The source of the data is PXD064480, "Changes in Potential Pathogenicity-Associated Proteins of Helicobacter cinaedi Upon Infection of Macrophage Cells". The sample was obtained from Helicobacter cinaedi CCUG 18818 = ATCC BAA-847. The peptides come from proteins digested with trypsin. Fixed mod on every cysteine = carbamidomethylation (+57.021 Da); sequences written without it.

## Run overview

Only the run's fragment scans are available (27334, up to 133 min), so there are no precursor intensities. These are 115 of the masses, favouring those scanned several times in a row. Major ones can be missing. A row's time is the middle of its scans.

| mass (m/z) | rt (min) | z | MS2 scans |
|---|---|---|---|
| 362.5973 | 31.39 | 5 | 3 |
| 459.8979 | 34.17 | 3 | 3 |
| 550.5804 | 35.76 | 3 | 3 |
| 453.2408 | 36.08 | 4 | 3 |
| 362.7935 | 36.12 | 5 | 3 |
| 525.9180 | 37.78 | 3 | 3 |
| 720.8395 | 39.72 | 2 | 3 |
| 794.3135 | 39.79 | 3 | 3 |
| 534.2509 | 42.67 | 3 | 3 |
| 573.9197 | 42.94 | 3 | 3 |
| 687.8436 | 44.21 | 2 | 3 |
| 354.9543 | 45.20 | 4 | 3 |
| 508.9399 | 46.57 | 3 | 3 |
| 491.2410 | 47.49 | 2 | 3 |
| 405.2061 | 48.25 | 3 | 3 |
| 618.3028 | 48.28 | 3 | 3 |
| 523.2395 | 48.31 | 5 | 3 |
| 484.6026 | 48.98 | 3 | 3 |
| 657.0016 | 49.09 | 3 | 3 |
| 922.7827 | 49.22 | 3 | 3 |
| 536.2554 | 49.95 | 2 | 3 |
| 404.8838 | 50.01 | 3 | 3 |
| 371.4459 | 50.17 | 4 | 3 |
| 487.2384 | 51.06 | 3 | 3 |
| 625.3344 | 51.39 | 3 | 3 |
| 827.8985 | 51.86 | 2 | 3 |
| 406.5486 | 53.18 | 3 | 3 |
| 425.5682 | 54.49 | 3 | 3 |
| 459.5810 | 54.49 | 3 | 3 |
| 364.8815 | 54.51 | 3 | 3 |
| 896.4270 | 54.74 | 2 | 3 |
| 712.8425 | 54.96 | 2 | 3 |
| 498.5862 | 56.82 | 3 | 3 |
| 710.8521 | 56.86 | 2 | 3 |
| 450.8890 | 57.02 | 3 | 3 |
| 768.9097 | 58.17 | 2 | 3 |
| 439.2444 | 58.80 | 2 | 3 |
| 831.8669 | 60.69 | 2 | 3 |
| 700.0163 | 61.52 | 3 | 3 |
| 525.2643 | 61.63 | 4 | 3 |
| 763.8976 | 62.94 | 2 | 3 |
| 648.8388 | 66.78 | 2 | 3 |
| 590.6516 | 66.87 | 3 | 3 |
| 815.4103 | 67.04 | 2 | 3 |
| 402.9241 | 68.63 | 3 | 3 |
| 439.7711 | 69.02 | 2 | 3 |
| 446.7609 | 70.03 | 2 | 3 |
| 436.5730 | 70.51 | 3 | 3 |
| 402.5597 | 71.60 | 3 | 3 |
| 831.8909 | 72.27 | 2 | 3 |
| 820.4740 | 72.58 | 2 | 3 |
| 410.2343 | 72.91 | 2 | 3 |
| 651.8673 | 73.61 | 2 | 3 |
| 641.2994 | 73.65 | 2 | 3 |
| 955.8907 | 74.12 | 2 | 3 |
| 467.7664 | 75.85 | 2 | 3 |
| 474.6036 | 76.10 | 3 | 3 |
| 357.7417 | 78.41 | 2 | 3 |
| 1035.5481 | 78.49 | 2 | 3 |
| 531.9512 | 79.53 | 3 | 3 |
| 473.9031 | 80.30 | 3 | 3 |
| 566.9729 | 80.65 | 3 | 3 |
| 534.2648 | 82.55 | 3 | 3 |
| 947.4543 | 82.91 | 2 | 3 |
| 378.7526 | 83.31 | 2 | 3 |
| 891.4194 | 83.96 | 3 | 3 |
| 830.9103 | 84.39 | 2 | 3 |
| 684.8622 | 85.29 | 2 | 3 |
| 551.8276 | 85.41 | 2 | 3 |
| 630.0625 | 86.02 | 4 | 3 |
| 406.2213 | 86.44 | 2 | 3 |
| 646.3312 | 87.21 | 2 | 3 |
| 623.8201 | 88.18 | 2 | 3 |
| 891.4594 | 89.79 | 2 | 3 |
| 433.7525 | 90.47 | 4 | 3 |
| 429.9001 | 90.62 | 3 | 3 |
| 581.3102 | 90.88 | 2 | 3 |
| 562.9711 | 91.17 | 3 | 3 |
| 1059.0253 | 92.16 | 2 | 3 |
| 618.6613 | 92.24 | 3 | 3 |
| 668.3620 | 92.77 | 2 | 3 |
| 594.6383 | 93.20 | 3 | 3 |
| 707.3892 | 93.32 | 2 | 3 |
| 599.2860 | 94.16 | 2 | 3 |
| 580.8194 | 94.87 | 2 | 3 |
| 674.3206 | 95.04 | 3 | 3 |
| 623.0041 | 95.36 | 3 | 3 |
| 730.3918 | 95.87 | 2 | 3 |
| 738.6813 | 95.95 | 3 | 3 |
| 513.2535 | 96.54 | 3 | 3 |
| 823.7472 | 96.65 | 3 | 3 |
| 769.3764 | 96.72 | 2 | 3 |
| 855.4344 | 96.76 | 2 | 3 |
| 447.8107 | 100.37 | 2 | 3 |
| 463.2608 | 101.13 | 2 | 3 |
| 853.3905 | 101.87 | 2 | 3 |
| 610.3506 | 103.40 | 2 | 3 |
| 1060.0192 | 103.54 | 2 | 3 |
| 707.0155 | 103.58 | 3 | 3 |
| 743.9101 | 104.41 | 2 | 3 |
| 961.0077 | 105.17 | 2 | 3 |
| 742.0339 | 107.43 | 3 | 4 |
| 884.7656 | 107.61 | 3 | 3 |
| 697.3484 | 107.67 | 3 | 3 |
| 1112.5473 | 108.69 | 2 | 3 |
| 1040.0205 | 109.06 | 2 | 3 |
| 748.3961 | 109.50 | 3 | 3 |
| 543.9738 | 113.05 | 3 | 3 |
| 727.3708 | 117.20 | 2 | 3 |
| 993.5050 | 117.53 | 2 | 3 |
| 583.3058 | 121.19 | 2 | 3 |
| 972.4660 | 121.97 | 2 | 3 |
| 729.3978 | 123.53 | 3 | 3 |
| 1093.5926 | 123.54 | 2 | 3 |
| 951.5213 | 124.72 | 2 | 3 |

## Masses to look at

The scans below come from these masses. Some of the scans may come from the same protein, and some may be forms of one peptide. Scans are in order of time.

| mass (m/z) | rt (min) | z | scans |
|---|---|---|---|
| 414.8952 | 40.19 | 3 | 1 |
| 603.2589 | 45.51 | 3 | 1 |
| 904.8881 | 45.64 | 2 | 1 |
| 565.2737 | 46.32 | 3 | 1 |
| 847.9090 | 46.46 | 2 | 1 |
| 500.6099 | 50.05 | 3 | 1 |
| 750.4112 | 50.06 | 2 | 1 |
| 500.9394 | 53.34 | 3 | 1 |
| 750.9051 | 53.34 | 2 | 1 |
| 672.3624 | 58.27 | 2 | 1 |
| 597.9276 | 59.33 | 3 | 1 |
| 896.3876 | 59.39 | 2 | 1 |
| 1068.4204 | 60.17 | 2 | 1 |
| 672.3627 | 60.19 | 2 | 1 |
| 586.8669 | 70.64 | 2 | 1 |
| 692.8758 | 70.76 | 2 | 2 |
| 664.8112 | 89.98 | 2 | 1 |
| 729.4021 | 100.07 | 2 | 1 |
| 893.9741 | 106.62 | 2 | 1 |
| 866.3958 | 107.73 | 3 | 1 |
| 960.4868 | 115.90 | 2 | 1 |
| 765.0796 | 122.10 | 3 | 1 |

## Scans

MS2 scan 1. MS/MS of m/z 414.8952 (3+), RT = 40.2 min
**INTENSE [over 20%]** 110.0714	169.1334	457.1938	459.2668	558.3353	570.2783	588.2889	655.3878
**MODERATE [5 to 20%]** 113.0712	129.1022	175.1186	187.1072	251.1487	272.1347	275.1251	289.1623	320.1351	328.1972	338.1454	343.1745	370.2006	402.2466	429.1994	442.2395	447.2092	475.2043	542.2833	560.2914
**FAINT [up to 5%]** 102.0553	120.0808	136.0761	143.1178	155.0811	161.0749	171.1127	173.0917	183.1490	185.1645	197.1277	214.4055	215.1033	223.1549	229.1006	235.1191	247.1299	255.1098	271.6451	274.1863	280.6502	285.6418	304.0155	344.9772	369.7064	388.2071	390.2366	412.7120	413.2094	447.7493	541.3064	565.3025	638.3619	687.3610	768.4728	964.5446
Identified fragments: [(175.12, "y1"), (289.16, "y2"), (402.25, "y3"), (459.27, "y4"), (558.34, "y5"), (655.39, "y6"), (328.20, "y6++"), (768.47, "y7"), (338.15, "b3"), (475.20, "b4"), (588.29, "b5"), (343.17, "b6++"), (272.13, "y2-NH3"), (442.24, "y4-NH3"), (541.31, "y5-NH3"), (638.36, "y6-NH3"), (320.14, "b3-H2O"), (457.19, "b4-H2O"), (229.10, "b4-H2O++"), (570.28, "b5-H2O"), (285.64, "b5-H2O++"), (102.06, "a1"), (173.09, "a2"), (447.21, "a4"), (560.29, "a5"), (143.12, "int GI-CO"), (169.13, "int PV-CO"), (171.11, "int GI"), (197.13, "int PV"), (223.15, "int HL-CO"), (247.13, "int HH-CO"), (251.15, "int HL"), (275.13, "int HH"), (388.21, "int HHL"), (110.07, "H immonium")]
Candidates, best first:
#1 EAHHLPVGINR (confidence 99%)
Protein: Formate dehydrogenase beta subunit (fdhB, A0AAI8MMX7)

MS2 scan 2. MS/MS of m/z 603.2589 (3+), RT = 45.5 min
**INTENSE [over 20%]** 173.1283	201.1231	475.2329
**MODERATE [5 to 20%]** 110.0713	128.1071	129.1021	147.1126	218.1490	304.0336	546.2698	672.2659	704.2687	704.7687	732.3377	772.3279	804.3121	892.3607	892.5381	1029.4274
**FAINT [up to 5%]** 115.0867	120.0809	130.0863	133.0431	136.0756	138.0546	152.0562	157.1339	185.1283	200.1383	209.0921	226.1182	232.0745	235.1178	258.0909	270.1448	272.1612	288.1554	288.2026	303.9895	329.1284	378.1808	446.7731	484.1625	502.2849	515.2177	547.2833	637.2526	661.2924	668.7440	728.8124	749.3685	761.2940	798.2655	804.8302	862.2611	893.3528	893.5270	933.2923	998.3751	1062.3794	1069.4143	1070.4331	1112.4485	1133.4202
Identified fragments: [(147.11, "y1"), (218.15, "y2"), (378.18, "y3"), (475.23, "y4"), (546.27, "y5"), (661.29, "y6"), (732.34, "y7"), (892.36, "y8"), (1029.43, "y9"), (515.22, "y9++"), (668.74, "y11++"), (704.27, "y12++"), (804.31, "y14++"), (201.12, "b2"), (288.16, "b3"), (129.10, "y1-H2O"), (130.09, "y1-NH3"), (200.14, "y2-H2O"), (672.27, "y12-CH4SO++"), (772.33, "y14-CH4SO++"), (270.14, "b3-H2O"), (173.13, "a2"), (157.13, "int IA-CO"), (185.13, "int IA"), (232.07, "int AC"), (258.09, "int PC"), (272.16, "int SIA"), (329.13, "int APC"), (484.16, "int HCAD"), (110.07, "H immonium"), (133.04, "C(cam) immonium"), (704.77, "y12++ isotope")]
Candidates, best first:
#1 SISIACM(ox)HCADAPCAK (confidence 99%)
Protein: Formate dehydrogenase beta subunit (fdhB, A0AAI8MMX7)

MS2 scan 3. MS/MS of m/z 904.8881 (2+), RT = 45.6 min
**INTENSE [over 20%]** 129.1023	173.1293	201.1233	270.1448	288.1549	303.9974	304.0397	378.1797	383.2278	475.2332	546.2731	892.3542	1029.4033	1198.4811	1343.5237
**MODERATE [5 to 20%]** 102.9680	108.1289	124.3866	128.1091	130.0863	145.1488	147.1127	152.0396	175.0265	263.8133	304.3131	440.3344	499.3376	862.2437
Identified fragments: [(147.11, "y1"), (378.18, "y3"), (475.23, "y4"), (546.27, "y5"), (201.12, "b2"), (288.15, "b3"), (129.10, "y1-H2O"), (130.09, "y1-NH3"), (1343.52, "y12-CH4SO"), (270.14, "b3-H2O"), (383.23, "b4-H2O"), (173.13, "a2")]
Candidates, best first:
#1 SISIACM(ox)HCADAPCAK with an M+1 precursor (confidence 90%)
Protein: Formate dehydrogenase beta subunit (fdhB, A0AAI8MMX7)

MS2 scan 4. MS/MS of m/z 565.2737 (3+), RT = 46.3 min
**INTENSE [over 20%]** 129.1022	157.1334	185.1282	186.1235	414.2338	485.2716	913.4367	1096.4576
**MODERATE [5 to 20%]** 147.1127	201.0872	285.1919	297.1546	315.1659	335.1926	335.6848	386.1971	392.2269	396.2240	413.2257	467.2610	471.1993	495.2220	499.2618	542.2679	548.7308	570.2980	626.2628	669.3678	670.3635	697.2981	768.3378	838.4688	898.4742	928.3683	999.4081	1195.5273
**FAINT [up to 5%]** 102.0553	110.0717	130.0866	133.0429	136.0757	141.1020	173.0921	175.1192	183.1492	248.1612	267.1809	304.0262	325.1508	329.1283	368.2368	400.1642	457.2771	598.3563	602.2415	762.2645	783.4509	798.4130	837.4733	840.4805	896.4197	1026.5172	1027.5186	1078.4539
Identified fragments: [(147.11, "y1"), (248.16, "y2"), (335.19, "y3"), (495.22, "y4"), (626.26, "y5"), (697.30, "y6"), (768.34, "y7"), (928.37, "y8"), (999.41, "y9"), (1096.46, "y10"), (548.73, "y10++"), (1195.53, "y11"), (185.13, "b2"), (598.36, "b6"), (499.26, "b10++"), (129.10, "y1-H2O"), (130.09, "y1-NH3"), (1078.45, "y10-H2O"), (157.13, "a2"), (173.09, "int AE-CO"), (186.12, "int GK"), (201.09, "int AE"), (285.19, "int GKV"), (297.15, "int EGK-H2O"), (315.17, "int EGK"), (329.13, "int PAC"), (400.16, "int PACA"), (414.23, "int EGKV"), (471.20, "int PACAA"), (602.24, "int PACAAM"), (102.06, "E immonium"), (133.04, "C(cam) immonium")]
Candidates, best first:
#1 IAEGKVPACAAMCSTK (confidence 99%)
Protein: Formate dehydrogenase beta subunit (fdhB, A0AAI8MMX7)
Apparently also in the isolation window: RINDAVEDIKEHTR, charge 3, m/z 565.96; its peaks: y1 175.12, y3 413.23, y4 542.27, b5 570.30, b6 669.37, y5 670.36, y6 783.45, b7 798.41, y7 898.47, b8 913.44, b9 1026.52, y8 1027.52

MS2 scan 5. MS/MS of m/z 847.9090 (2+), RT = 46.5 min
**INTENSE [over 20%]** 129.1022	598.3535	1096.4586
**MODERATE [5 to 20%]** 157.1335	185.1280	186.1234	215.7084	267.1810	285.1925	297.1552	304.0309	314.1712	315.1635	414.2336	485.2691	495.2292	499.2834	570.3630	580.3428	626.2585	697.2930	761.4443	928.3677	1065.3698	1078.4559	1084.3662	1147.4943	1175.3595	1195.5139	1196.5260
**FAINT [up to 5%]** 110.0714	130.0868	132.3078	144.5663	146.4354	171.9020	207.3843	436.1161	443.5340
Identified fragments: [(495.23, "y4"), (626.26, "y5"), (697.29, "y6"), (928.37, "y8"), (1096.46, "y10"), (1195.51, "y11"), (185.13, "b2"), (314.17, "b3"), (499.28, "b5"), (598.35, "b6"), (129.10, "y1-H2O"), (130.09, "y1-NH3"), (1078.46, "y10-H2O"), (580.34, "b6-H2O"), (157.13, "a2"), (570.36, "a6"), (186.12, "int GK"), (285.19, "int GKV"), (297.16, "int EGK-H2O"), (315.16, "int EGK"), (414.23, "int EGKV"), (1196.53, "y11 isotope")]
Candidates, best first:
#1 IAEGKVPACAAMCSTK with an M+1 precursor (confidence 99%)
Protein: Formate dehydrogenase beta subunit (fdhB, A0AAI8MMX7)

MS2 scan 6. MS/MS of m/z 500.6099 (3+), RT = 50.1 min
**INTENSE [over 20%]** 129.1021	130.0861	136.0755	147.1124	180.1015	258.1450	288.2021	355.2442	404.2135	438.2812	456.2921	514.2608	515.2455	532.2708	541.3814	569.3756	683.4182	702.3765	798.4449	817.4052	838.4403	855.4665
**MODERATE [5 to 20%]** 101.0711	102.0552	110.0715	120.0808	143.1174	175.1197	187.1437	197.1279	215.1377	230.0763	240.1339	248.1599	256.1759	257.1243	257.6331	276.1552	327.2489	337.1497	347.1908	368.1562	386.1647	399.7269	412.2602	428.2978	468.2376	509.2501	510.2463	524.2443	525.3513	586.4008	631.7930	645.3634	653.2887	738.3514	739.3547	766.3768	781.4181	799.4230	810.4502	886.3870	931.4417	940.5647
Identified fragments: [(147.11, "y1"), (276.16, "y2"), (347.19, "y3"), (404.21, "y4"), (532.27, "y5"), (702.38, "y7"), (817.41, "y8"), (931.44, "y9"), (256.18, "b2"), (355.24, "b3"), (456.29, "b4"), (569.38, "b5"), (683.42, "b6"), (798.44, "b7"), (399.73, "b7++"), (855.47, "b8"), (129.10, "y1-H2O"), (130.09, "y1-NH3"), (258.15, "y2-H2O"), (514.26, "y5-H2O"), (515.25, "y5-NH3"), (257.63, "y5-H2O++"), (120.08, "b2-NH3++"), (438.28, "b4-H2O"), (781.42, "b7-NH3"), (838.44, "b8-NH3"), (327.25, "a3"), (428.30, "a4"), (541.38, "a5"), (187.14, "int TL-CO"), (197.13, "int TL-H2O"), (215.14, "int TL"), (230.08, "int ND"), (257.12, "int QGA"), (386.16, "int QGAE"), (101.07, "Q immonium"), (102.06, "E immonium")]
Candidates, best first:
#1 RVVTLNDGIQGAEK (confidence 99%)
Protein: Formate dehydrogenase beta subunit (fdhB, A0AAI8MMX7)

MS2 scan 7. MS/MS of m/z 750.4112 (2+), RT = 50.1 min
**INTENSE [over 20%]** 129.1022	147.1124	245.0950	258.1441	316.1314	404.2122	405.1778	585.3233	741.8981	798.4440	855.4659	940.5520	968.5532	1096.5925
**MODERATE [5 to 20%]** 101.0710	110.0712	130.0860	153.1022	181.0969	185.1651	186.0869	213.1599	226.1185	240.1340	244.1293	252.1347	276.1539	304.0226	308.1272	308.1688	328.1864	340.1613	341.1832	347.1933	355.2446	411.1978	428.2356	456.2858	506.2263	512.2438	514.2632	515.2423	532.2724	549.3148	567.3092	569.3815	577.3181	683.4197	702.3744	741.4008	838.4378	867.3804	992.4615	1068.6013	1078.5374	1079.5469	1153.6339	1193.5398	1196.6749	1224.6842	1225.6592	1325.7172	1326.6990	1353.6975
The same neutral mass as scan 6, in a different charge state and at about the same time. Shared peaks include scan 6's b7, b8, y1, y2, y3, y4, y5 and y7.
Identified fragments: [(147.11, "y1"), (276.15, "y2"), (347.19, "y3"), (404.21, "y4"), (532.27, "y5"), (702.37, "y7"), (355.24, "b3"), (456.29, "b4"), (569.38, "b5"), (683.42, "b6"), (798.44, "b7"), (855.47, "b8"), (428.24, "b8++"), (968.55, "b9"), (1096.59, "b10"), (1153.63, "b11"), (577.32, "b11++"), (1224.68, "b12"), (1353.70, "b13"), (129.10, "y1-H2O"), (130.09, "y1-NH3"), (258.14, "y2-H2O"), (514.26, "y5-H2O"), (515.24, "y5-NH3"), (1325.72, "y13-H2O"), (1326.70, "y13-NH3"), (838.44, "b8-NH3"), (940.55, "a9"), (1196.67, "a12"), (741.40, "precursor-H2O++"), (741.90, "precursor-NH3++"), (186.09, "int QG"), (101.07, "Q immonium")]
Candidates, best first:
#1 RVVTLNDGIQGAEK (confidence 99%)
Protein: Formate dehydrogenase beta subunit (fdhB, A0AAI8MMX7)
Apparently also in the isolation window: VLDKEPQNATPM(ox)AA, charge 2, m/z 750.87; its peaks: b2 213.16, y3 308.13, b3 328.19, y4 405.18, y5 506.23, b5 585.32

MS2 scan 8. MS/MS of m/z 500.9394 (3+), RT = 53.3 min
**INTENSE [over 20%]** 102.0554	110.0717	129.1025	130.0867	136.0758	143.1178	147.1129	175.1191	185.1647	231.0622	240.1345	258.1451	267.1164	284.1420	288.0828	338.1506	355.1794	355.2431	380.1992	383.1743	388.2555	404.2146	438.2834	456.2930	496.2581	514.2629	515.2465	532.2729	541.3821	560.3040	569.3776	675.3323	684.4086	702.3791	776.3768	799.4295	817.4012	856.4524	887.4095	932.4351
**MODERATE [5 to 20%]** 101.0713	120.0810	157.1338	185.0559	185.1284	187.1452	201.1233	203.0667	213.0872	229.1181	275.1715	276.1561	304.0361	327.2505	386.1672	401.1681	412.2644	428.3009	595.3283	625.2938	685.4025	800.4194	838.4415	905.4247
Against scan 6, this peptide measures about 0.99 Da heavier. The peaks in common include that scan's b4, b5, y1, y2, y4, y5, y7 and y8. Moved by the same mass: that scan's b6 to 684.41, b7 to 799.43, b8 to 856.45, y9 to 932.44.
Identified fragments: [(147.11, "y1"), (276.16, "y2"), (404.21, "y4"), (532.27, "y5"), (702.38, "y7"), (817.40, "y8"), (932.44, "y9"), (355.24, "b3"), (456.29, "b4"), (569.38, "b5"), (684.41, "b6"), (799.43, "b7"), (856.45, "b8"), (129.10, "y1-H2O"), (130.09, "y1-NH3"), (258.15, "y2-H2O"), (514.26, "y5-H2O"), (515.25, "y5-NH3"), (120.08, "b2-NH3++"), (438.28, "b4-H2O"), (838.44, "b8-H2O"), (327.25, "a3"), (428.30, "a4"), (541.38, "a5"), (201.12, "int VT"), (203.07, "int N(deam)D-CO"), (229.12, "int LN(deam)"), (231.06, "int N(deam)D"), (288.08, "int N(deam)DG"), (386.17, "int QGAE"), (401.17, "int LN(deam)DG"), (101.07, "Q immonium"), (102.06, "E immonium")]
Candidates, best first:
#1 RVVTLN(deam)DGIQGAEK (confidence 99%)
Protein: Formate dehydrogenase beta subunit (fdhB, A0AAI8MMX7)

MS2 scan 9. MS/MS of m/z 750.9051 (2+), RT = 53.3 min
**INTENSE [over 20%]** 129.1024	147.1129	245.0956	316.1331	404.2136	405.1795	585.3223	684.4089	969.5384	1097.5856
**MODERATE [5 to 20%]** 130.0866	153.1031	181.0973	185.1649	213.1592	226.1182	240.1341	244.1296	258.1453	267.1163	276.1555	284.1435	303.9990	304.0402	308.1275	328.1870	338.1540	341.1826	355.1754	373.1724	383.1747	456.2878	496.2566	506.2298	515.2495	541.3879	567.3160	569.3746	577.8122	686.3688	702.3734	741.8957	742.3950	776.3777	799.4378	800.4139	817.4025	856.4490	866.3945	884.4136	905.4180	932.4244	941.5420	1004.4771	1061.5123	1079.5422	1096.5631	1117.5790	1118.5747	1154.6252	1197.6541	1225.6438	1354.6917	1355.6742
The same neutral mass as scan 8, at another charge and at about the same time. Recurring here: scan 8's b7, b8, y1, y2, y4, y7, y8 and y9.
Identified fragments: [(147.11, "y1"), (276.16, "y2"), (404.21, "y4"), (702.37, "y7"), (817.40, "y8"), (932.42, "y9"), (456.29, "b4"), (569.37, "b5"), (684.41, "b6"), (799.44, "b7"), (856.45, "b8"), (969.54, "b9"), (1097.59, "b10"), (1154.63, "b11"), (577.81, "b11++"), (1225.64, "b12"), (1354.69, "b13"), (129.10, "y1-H2O"), (130.09, "y1-NH3"), (258.15, "y2-H2O"), (515.25, "y5-NH3"), (941.54, "a9"), (1197.65, "a12"), (741.90, "precursor-H2O++"), (742.40, "precursor-NH3++")]
Candidates, best first:
#1 RVVTLN(deam)DGIQGAEK (confidence 99%)
Protein: Formate dehydrogenase beta subunit (fdhB, A0AAI8MMX7)

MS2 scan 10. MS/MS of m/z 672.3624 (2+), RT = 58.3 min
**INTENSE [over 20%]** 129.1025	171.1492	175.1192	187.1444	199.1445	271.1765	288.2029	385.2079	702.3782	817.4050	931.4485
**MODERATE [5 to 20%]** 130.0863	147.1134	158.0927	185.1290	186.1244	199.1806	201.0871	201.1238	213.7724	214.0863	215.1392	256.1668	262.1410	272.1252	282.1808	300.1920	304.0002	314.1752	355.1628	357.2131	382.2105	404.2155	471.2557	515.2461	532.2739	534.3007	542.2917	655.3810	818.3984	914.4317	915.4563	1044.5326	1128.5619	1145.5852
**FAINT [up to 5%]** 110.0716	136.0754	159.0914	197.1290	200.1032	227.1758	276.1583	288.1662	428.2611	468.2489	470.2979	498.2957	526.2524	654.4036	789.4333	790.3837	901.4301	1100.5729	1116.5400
Against scan 7, this peptide measures about 156.10 Da lighter. Shared peaks include scan 7's y1, y2, y4, y5 and y7. Moved by the same mass: scan 7's b3 to 199.14 (b2 here), b4 to 300.19 (b3 here).
Identified fragments: [(147.11, "y1"), (276.16, "y2"), (404.22, "y4"), (532.27, "y5"), (702.38, "y7"), (817.41, "y8"), (931.45, "y9"), (1044.53, "y10"), (1145.59, "y11"), (199.14, "b2"), (300.19, "b3"), (129.10, "y1-H2O"), (130.09, "y1-NH3"), (515.25, "y5-NH3"), (314.18, "y6-H2O++"), (914.43, "y9-NH3"), (1128.56, "y11-NH3"), (282.18, "b3-H2O"), (171.15, "a2")]
Candidates, best first:
#1 VVTLNDGIQGAEK (confidence 99%)
Protein: Formate dehydrogenase beta subunit (fdhB, A0AAI8MMX7)

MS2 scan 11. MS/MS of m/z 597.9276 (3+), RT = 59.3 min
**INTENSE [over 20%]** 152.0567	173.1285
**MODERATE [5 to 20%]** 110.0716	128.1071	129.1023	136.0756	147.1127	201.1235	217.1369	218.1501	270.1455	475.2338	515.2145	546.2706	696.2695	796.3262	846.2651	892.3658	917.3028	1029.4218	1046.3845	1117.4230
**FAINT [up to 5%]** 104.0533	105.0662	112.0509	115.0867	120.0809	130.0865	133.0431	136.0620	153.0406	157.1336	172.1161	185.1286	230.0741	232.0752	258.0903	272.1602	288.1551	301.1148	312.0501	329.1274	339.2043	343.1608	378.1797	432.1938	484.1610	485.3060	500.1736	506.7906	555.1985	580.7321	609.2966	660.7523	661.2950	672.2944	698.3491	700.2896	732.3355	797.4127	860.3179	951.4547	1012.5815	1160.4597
Relative to scan 2, this peptide measures about 15.99 Da lighter. Shared peaks include scan 2's y3, y4, y5, y6, y7, y8, y9 and y9++. Moved by the same mass, divided by the ion's charge: that scan's y11++ to 660.75, y12++ to 696.27, y14++ to 796.33.
Identified fragments: [(147.11, "y1"), (218.15, "y2"), (378.18, "y3"), (475.23, "y4"), (546.27, "y5"), (661.30, "y6"), (732.34, "y7"), (892.37, "y8"), (1029.42, "y9"), (515.21, "y9++"), (1160.46, "y10"), (580.73, "y10++"), (660.75, "y11++"), (696.27, "y12++"), (796.33, "y14++"), (201.12, "b2"), (288.16, "b3"), (129.10, "y1-H2O"), (130.09, "y1-NH3"), (270.15, "b3-H2O"), (173.13, "a2"), (157.13, "int IA-CO"), (185.13, "int IA"), (232.08, "int AC"), (258.09, "int PC"), (272.16, "int SIA"), (329.13, "int APC"), (432.19, "int SIAC"), (484.16, "int HCAD"), (500.17, "int ACMH"), (104.05, "M immonium"), (110.07, "H immonium"), (133.04, "C(cam) immonium")]
Candidates, best first:
#1 SISIACMHCADAPCAK (confidence 99%)
Protein: Formate dehydrogenase beta subunit (fdhB, A0AAI8MMX7)

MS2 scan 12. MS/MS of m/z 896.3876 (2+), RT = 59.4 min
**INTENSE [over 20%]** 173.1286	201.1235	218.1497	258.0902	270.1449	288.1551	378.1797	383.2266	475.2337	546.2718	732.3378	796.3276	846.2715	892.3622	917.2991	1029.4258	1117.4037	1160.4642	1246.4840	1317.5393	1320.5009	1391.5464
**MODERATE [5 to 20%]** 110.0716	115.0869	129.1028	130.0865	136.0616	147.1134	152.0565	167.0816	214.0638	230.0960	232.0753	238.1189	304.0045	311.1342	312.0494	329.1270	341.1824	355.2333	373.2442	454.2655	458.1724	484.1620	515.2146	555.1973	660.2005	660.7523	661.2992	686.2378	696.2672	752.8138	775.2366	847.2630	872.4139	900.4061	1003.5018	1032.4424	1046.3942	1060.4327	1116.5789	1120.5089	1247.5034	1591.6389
The same neutral mass as scan 11, at another charge and at about the same time. The peaks in common include that scan's y7, y8, y9, y9++, y10, y11++, y12++ and y14++.
Identified fragments: [(147.11, "y1"), (218.15, "y2"), (378.18, "y3"), (475.23, "y4"), (546.27, "y5"), (661.30, "y6"), (732.34, "y7"), (892.36, "y8"), (1029.43, "y9"), (515.21, "y9++"), (1160.46, "y10"), (1320.50, "y11"), (660.75, "y11++"), (1391.55, "y12"), (696.27, "y12++"), (752.81, "y13++"), (1591.64, "y14"), (796.33, "y14++"), (201.12, "b2"), (288.16, "b3"), (900.41, "b8"), (1060.43, "b9"), (1246.48, "b11"), (1317.54, "b12"), (129.10, "y1-H2O"), (130.09, "y1-NH3"), (270.14, "b3-H2O"), (383.23, "b4-H2O"), (454.27, "b5-H2O"), (173.13, "a2"), (872.41, "a8"), (1032.44, "a9"), (230.10, "int PC-CO"), (232.08, "int AC"), (258.09, "int PC"), (329.13, "int APC"), (484.16, "int HCAD"), (110.07, "H immonium")]
Candidates, best first:
#1 SISIACMHCADAPCAK (confidence 99%)
Protein: Formate dehydrogenase beta subunit (fdhB, A0AAI8MMX7)

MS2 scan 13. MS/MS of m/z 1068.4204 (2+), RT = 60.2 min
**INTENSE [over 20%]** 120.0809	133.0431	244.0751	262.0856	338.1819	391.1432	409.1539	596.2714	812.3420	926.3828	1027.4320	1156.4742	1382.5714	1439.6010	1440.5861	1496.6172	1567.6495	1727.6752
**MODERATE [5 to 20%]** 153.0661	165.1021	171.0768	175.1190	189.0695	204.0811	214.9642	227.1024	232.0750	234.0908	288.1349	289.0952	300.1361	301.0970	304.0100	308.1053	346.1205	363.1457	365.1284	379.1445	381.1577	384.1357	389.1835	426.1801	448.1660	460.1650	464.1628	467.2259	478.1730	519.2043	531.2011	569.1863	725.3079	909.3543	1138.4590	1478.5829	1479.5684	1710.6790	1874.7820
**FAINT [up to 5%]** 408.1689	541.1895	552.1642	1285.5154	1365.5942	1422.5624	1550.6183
Identified fragments: [(175.12, "y1"), (338.18, "y2"), (467.23, "y3"), (596.27, "y4"), (725.31, "y5"), (812.34, "y6"), (926.38, "y7"), (1027.43, "y8"), (1156.47, "y9"), (1285.52, "y10"), (1382.57, "y11"), (1439.60, "y12"), (1496.62, "y13"), (1567.65, "y14"), (1727.68, "y15"), (262.09, "b2"), (409.15, "b3"), (569.19, "b4"), (909.35, "y7-NH3"), (1138.46, "y9-H2O"), (1422.56, "y12-NH3"), (1550.62, "y14-NH3"), (244.08, "b2-H2O"), (391.14, "b3-H2O"), (133.04, "a1"), (234.09, "a2"), (381.16, "a3"), (541.19, "a4"), (204.08, "int CA-CO"), (227.10, "int PE"), (232.08, "int CA"), (289.10, "int CAG"), (308.11, "int FC"), (346.12, "int CAGG"), (379.14, "int FCA"), (460.17, "int NSEE"), (120.08, "F immonium")]
Candidates, best first:
#1 CTFCAGGPEETNSEEEYR (confidence 99%)
Protein: Formate dehydrogenase beta subunit (fdhB, A0AAI8MMX7)

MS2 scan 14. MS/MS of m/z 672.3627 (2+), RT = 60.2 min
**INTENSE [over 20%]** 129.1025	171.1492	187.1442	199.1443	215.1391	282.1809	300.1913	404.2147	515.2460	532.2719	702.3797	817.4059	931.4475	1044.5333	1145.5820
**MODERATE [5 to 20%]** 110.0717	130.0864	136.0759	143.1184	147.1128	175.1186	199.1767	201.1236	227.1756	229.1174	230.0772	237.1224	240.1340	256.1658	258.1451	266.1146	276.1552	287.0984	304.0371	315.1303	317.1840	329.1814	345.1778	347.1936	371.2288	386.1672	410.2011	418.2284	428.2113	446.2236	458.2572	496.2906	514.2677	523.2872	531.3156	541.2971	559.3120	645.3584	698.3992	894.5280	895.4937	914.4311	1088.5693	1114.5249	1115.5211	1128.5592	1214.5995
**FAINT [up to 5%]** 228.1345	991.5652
Same precursor as scan 10, but 2 min later. The peaks in common include that scan's y2, y4, y5, y7, y8, y9, y10 and y11.
Identified fragments: [(147.11, "y1"), (276.16, "y2"), (347.19, "y3"), (404.21, "y4"), (532.27, "y5"), (645.36, "y6"), (702.38, "y7"), (817.41, "y8"), (931.45, "y9"), (1044.53, "y10"), (1145.58, "y11"), (199.14, "b2"), (300.19, "b3"), (129.10, "y1-H2O"), (130.09, "y1-NH3"), (258.15, "y2-H2O"), (329.18, "y3-H2O"), (514.27, "y5-H2O"), (515.25, "y5-NH3"), (914.43, "y9-NH3"), (1128.56, "y11-NH3"), (282.18, "b3-H2O"), (171.15, "a2"), (187.14, "int TL-CO"), (201.12, "int VT"), (215.14, "int TL"), (228.13, "int LN"), (230.08, "int ND"), (287.10, "int NDG"), (386.17, "int QGAE")]
Candidates, best first:
#1 VVTLNDGIQGAEK (confidence 99%)
Protein: Formate dehydrogenase beta subunit (fdhB, A0AAI8MMX7)

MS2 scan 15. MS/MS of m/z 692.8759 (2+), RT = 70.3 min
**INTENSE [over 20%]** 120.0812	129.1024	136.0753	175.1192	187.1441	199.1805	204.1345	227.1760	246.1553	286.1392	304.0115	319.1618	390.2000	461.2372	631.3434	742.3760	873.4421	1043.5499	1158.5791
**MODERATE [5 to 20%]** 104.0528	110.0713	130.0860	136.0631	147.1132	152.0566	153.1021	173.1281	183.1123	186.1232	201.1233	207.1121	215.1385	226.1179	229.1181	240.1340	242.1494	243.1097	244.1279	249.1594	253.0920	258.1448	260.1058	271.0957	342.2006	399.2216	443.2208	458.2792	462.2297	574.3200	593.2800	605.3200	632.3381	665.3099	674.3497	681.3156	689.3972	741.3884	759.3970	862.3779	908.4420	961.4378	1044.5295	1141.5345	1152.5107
Identified fragments: [(147.11, "y1"), (204.13, "y2"), (319.16, "y3"), (390.20, "y4"), (461.24, "y5"), (574.32, "y6"), (631.34, "y7"), (759.40, "y8"), (873.44, "y9"), (1043.55, "y11"), (1158.58, "y12"), (227.18, "b2"), (342.20, "b3"), (399.22, "b4"), (129.10, "y1-H2O"), (130.09, "y1-NH3"), (186.12, "y2-H2O"), (742.38, "y8-NH3"), (199.18, "a2"), (201.12, "int ID-CO"), (229.12, "int ID"), (242.15, "int GIA"), (243.11, "int NQ"), (286.14, "int IDG")]
Candidates, best first:
#1 IIDGLNQGIAAN(deam)GK (confidence 99%)
Protein: Methylenetetrahydrofolate reductase (HCBAA847_1944, A0AAI8QHL8)

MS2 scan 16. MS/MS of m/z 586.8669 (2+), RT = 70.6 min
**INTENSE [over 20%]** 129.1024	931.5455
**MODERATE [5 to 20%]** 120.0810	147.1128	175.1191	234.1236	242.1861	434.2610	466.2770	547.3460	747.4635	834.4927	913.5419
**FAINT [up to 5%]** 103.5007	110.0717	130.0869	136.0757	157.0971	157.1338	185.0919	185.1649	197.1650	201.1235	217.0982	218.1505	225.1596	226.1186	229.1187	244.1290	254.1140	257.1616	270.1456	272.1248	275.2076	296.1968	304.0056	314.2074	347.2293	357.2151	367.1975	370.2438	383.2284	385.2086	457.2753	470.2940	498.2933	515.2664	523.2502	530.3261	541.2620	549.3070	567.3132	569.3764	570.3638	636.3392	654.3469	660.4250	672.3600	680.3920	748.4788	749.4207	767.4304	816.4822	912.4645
Identified fragments: [(147.11, "y1"), (347.23, "y3"), (434.26, "y4"), (547.35, "y5"), (660.43, "y6"), (747.46, "y7"), (834.49, "y8"), (931.55, "y9"), (466.28, "y9++"), (530.33, "y10++"), (242.19, "b2"), (370.24, "b7++"), (913.54, "b9"), (457.28, "b9++"), (129.10, "y1-H2O"), (130.09, "y1-NH3"), (816.48, "y8-H2O"), (225.16, "b2-NH3"), (157.10, "int PS-CO"), (185.09, "int PS"), (201.12, "int SI"), (254.11, "int PSS-H2O"), (272.12, "int PSS"), (296.20, "int SIL-H2O"), (314.21, "int SIL"), (385.21, "int PSSI"), (498.29, "int PSSIL")]
Candidates, best first:
#1 LKPSSILSSIK (confidence 99%)
Protein: Methylenetetrahydrofolate reductase (HCBAA847_1944, A0AAI8QHL8)

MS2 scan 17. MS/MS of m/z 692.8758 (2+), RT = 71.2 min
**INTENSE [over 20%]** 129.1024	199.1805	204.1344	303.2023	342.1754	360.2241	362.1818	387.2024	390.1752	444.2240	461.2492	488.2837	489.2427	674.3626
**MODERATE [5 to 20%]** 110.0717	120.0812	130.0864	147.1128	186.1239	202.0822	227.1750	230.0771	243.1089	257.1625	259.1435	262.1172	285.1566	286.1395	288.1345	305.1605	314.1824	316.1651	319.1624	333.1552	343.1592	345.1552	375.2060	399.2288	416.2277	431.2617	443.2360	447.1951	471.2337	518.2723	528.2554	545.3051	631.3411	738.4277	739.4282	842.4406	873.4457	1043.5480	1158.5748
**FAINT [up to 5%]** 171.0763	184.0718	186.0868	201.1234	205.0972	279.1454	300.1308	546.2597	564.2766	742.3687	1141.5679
Same precursor as scan 15. The peaks in common include that scan's b2, y1, y2, y3, y7, y9, y11 and y12.
Identified fragments: [(147.11, "y1"), (204.13, "y2"), (319.16, "y3"), (631.34, "y7"), (873.45, "y9"), (1043.55, "y11"), (1158.57, "y12"), (227.18, "b2"), (129.10, "y1-H2O"), (130.09, "y1-NH3"), (186.12, "y2-H2O"), (742.37, "y8-NH3"), (199.18, "a2"), (285.16, "int GLN"), (286.14, "int IDG"), (300.13, "int NQG")]
Candidates, best first:
#1 IIDGLNQGIAAN(deam)GK (confidence 99%)
Protein: Methylenetetrahydrofolate reductase (HCBAA847_1944, A0AAI8QHL8)

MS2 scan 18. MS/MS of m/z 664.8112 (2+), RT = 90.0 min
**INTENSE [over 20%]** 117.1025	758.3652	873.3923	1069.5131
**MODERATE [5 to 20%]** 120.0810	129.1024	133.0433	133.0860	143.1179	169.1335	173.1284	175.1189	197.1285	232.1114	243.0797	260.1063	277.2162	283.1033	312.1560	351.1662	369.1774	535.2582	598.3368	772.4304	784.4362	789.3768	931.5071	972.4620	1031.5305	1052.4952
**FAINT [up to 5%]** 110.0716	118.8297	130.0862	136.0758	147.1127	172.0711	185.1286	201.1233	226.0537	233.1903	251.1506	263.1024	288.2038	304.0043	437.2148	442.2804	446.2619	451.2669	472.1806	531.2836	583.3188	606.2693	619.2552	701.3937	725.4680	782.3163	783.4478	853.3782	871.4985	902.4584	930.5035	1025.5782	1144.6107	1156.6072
Identified fragments: [(175.12, "y1"), (288.20, "y2"), (451.27, "y3"), (598.34, "y4"), (758.37, "y5"), (873.39, "y6"), (972.46, "y7"), (1069.51, "y8"), (535.26, "y8++"), (260.11, "b2"), (1052.50, "y8-NH3"), (606.27, "y9-H2O++"), (232.11, "a2"), (169.13, "int PV-CO"), (197.13, "int PV"), (312.16, "int PVD"), (619.26, "int PVDCF"), (782.32, "int PVDCFY"), (120.08, "F immonium"), (133.04, "C(cam) immonium"), (136.08, "Y immonium")]
Candidates, best first:
#1 VCPVDCFYIR (confidence 99%)
Protein: Formate dehydrogenase beta subunit (fdhB, A0AAI8MMX7)

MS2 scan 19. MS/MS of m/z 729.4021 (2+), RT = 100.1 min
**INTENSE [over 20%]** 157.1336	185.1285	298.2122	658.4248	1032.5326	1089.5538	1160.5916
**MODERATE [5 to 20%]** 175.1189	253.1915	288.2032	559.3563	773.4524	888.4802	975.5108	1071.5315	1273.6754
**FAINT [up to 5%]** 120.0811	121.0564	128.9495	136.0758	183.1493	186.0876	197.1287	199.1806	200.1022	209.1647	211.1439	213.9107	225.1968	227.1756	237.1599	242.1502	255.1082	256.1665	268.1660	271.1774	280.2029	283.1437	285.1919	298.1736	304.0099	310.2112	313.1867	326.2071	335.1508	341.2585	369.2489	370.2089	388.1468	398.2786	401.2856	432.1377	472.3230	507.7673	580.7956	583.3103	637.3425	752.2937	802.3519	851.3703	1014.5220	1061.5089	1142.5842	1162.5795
Identified fragments: [(175.12, "y1"), (288.20, "y2"), (401.29, "y3"), (472.32, "y4"), (559.36, "y5"), (658.42, "y6"), (773.45, "y7"), (888.48, "y8"), (975.51, "y9"), (1032.53, "y10"), (1089.55, "y11"), (1160.59, "y12"), (580.80, "y12++"), (1273.68, "y13"), (637.34, "y13++"), (185.13, "b2"), (298.21, "b3"), (369.25, "b4"), (271.18, "y2-NH3"), (1014.52, "y10-H2O"), (507.77, "y10-H2O++"), (1142.58, "y12-H2O"), (280.20, "b3-H2O"), (157.13, "a2"), (186.09, "int AGG"), (199.18, "int LL-CO"), (227.18, "int LL"), (242.15, "int LAG")]
Candidates, best first:
#1 ALLAGGSDDVSAIIR (confidence 99%)
Protein: Formate dehydrogenase beta subunit (fdhB, A0AAI8MMX7)

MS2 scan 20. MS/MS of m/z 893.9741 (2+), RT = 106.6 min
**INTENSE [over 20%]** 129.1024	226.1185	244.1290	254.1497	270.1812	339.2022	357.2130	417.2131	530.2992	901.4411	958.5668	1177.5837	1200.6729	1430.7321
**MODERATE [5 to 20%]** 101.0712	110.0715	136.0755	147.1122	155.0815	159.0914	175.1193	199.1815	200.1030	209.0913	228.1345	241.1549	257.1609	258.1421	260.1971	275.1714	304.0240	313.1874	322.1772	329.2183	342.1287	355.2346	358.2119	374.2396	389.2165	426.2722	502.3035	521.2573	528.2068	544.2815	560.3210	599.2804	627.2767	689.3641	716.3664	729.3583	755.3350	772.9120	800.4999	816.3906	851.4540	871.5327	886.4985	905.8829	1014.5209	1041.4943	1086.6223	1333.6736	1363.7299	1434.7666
Identified fragments: [(147.11, "y1"), (275.17, "y2"), (374.24, "y3"), (560.32, "y4"), (689.36, "y5"), (901.44, "y7"), (1014.52, "y8"), (1177.58, "y9"), (1333.67, "y11"), (1430.73, "y12"), (244.13, "b2"), (357.21, "b3"), (886.50, "b8"), (129.10, "y1-H2O"), (257.16, "y2-H2O"), (258.14, "y2-NH3"), (226.12, "b2-H2O"), (339.20, "b3-H2O"), (329.22, "a3"), (155.08, "int PG"), (228.13, "int VQ"), (254.15, "int PGV"), (342.13, "int PDE"), (417.21, "int PGVY"), (528.21, "int PDEW"), (530.30, "int PGVYI"), (627.28, "int PDEWV"), (755.34, "int PDEWVQ"), (101.07, "Q immonium"), (136.08, "Y immonium"), (159.09, "W immonium")]
Candidates, best first:
#1 DKLPGVYIPDEWVQK (confidence 99%)
Protein: Methylenetetrahydrofolate reductase (HCBAA847_1944, A0AAI8QHL8)

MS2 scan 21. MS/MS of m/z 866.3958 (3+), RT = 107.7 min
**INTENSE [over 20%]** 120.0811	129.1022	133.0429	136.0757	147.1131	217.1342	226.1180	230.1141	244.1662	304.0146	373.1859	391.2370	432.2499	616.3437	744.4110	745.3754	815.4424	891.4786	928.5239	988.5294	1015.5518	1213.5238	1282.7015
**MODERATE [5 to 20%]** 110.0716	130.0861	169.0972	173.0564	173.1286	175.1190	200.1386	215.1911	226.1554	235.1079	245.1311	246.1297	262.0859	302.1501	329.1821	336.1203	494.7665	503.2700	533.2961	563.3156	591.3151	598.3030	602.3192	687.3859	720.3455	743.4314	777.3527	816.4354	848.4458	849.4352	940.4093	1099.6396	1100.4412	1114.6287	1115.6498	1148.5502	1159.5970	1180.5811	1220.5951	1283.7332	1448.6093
Identified fragments: [(147.11, "y1"), (244.17, "y2"), (391.24, "y3"), (616.34, "y5"), (687.39, "y6"), (744.41, "y7"), (891.48, "y8"), (988.53, "y9"), (494.77, "y9++"), (1148.55, "y10"), (503.27, "b4"), (777.35, "b7"), (940.41, "b8"), (1100.44, "b9"), (1213.52, "b10"), (129.10, "y1-H2O"), (130.09, "y1-NH3"), (226.16, "y2-H2O"), (226.12, "int GAP"), (302.15, "int PFG"), (598.30, "int PFGAPQ"), (120.08, "F immonium"), (133.04, "C(cam) immonium"), (136.08, "Y immonium")]
Candidates, best first:
#1 KTCIGCGYCLYACPFGAPQFPK with an M+2 precursor (confidence 99%)
Protein: Formate dehydrogenase beta subunit (fdhB, A0AAI8MMX7)

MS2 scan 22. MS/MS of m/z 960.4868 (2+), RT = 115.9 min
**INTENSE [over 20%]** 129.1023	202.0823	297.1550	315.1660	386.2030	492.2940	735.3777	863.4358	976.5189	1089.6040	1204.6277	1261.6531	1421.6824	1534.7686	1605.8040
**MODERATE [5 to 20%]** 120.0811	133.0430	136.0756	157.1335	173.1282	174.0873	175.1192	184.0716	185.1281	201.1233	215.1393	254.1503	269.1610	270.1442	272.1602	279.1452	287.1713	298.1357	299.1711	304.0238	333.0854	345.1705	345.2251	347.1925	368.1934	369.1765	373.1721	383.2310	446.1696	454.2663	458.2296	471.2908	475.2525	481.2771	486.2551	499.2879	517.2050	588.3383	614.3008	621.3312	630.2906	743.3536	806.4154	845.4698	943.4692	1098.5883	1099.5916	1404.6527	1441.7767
Identified fragments: [(175.12, "y1"), (345.23, "y3"), (492.29, "y4"), (621.33, "y5"), (735.38, "y6"), (806.42, "y7"), (863.44, "y8"), (976.52, "y9"), (1089.60, "y10"), (1204.63, "y11"), (1261.65, "y12"), (1421.68, "y13"), (1534.77, "y14"), (1605.80, "y15"), (202.08, "b2"), (315.17, "b3"), (386.20, "b4"), (499.29, "b5"), (1404.65, "y13-NH3"), (184.07, "b2-H2O"), (297.16, "b3-H2O"), (298.14, "b3-NH3"), (368.19, "b4-H2O"), (369.18, "b4-NH3"), (481.28, "b5-H2O"), (174.09, "a2"), (287.17, "a3"), (471.29, "a5"), (157.13, "int IA-CO"), (173.13, "int SI-CO"), (185.13, "int IA"), (201.12, "int SI"), (254.15, "int SIA-H2O"), (272.16, "int SIA"), (333.09, "int CGD"), (446.17, "int LCGD"), (120.08, "F immonium"), (133.04, "C(cam) immonium")]
Candidates, best first:
#1 NSIALCGDILGANEFGLR (confidence 99%)
Protein: Methylenetetrahydrofolate reductase (HCBAA847_1944, A0AAI8QHL8)

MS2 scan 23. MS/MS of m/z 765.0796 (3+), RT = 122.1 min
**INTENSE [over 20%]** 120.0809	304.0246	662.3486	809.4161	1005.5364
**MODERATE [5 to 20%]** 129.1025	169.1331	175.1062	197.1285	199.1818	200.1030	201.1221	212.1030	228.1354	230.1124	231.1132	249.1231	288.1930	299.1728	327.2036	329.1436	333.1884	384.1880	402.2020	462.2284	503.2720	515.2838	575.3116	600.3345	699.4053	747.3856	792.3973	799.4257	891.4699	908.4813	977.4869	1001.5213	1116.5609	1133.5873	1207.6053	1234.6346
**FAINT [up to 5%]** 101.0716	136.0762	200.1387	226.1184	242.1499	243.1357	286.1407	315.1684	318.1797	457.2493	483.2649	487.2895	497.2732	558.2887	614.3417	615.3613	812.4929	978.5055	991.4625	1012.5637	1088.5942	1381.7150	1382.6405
Identified fragments: [(333.19, "y3"), (462.23, "y4"), (575.31, "y5"), (662.35, "y6"), (809.42, "y7"), (908.48, "y8"), (1005.54, "y9"), (503.27, "y9++"), (1133.59, "y10"), (1234.63, "y11"), (1381.72, "y12"), (201.12, "b2"), (315.17, "b3"), (402.20, "b4"), (515.28, "b5"), (614.34, "b6"), (799.43, "b8"), (558.29, "y5-NH3"), (792.40, "y7-NH3"), (891.47, "y8-NH3"), (1116.56, "y10-NH3"), (384.19, "b4-H2O"), (497.27, "b5-H2O"), (487.29, "a5"), (169.13, "int PV-CO"), (197.13, "int PV"), (200.14, "int VQ-CO"), (212.10, "int TQ-H2O"), (226.12, "int QP"), (228.14, "int VQ"), (230.11, "int TQ"), (231.11, "int FT-H2O"), (243.14, "int LE"), (249.12, "int FT"), (299.17, "int QGL"), (318.18, "int GLF"), (101.07, "Q immonium"), (120.08, "F immonium")]
Candidates, best first:
#1 LSNSLVQGLFTQPVFSLESAR (confidence 99%)
Protein: Methylenetetrahydrofolate reductase (HCBAA847_1944, A0AAI8QHL8)
Apparently also in the isolation window: LIQDGIGTSVDAIEAIVPQIDK, charge 3, m/z 765.75; its peaks: y5 600.33, y6 699.41, y7 812.49, y9 1012.56

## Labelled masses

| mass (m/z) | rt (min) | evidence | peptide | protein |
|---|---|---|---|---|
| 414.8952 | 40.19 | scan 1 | EAHHLPVGINR | fdhB |
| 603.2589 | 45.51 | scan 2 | SISIACM(ox)HCADAPCAK | fdhB |
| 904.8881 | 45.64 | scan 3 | SISIACM(ox)HCADAPCAK with an M+1 precursor | fdhB |
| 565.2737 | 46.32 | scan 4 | IAEGKVPACAAMCSTK | fdhB |
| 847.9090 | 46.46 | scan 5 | IAEGKVPACAAMCSTK with an M+1 precursor | fdhB |
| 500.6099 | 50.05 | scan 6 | RVVTLNDGIQGAEK | fdhB |
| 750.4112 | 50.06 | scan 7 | RVVTLNDGIQGAEK | fdhB |
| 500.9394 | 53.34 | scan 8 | RVVTLN(deam)DGIQGAEK | fdhB |
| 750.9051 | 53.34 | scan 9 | RVVTLN(deam)DGIQGAEK | fdhB |
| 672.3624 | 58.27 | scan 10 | VVTLNDGIQGAEK | fdhB |
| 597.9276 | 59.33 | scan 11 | SISIACMHCADAPCAK | fdhB |
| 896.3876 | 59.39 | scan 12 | SISIACMHCADAPCAK | fdhB |
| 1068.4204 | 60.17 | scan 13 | CTFCAGGPEETNSEEEYR | fdhB |
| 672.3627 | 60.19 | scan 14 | VVTLNDGIQGAEK | fdhB |
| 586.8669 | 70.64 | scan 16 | LKPSSILSSIK | Methylenetetrahydrofolate reductase (A0AAI8QHL8) |
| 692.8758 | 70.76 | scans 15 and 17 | IIDGLNQGIAAN(deam)GK | Methylenetetrahydrofolate reductase (A0AAI8QHL8) |
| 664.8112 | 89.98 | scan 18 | VCPVDCFYIR | fdhB |
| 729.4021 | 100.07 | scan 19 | ALLAGGSDDVSAIIR | fdhB |
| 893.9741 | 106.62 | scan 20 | DKLPGVYIPDEWVQK | Methylenetetrahydrofolate reductase (A0AAI8QHL8) |
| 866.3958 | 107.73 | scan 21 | KTCIGCGYCLYACPFGAPQFPK with an M+2 precursor | fdhB |
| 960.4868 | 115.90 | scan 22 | NSIALCGDILGANEFGLR | Methylenetetrahydrofolate reductase (A0AAI8QHL8) |
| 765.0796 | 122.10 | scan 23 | LSNSLVQGLFTQPVFSLESAR | Methylenetetrahydrofolate reductase (A0AAI8QHL8) |

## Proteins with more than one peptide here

- Scans 1, 2, 3, 4, 5, 6, 7, 8, 9, 10, 11, 12, 13, 14, 18, 19 and 21: 9 peptides of Formate dehydrogenase beta subunit (fdhB, A0AAI8MMX7). These scans cover residues 39-49, 51-90, 100-121, 134-151 and 158-188 of its 211 residues.
- Scans 15, 16, 17, 20, 22 and 23: 5 peptides of Methylenetetrahydrofolate reductase (HCBAA847_1944, A0AAI8QHL8). These scans cover residues 55-65, 84-101, 133-146, 179-199 and 236-250 of its 299 residues.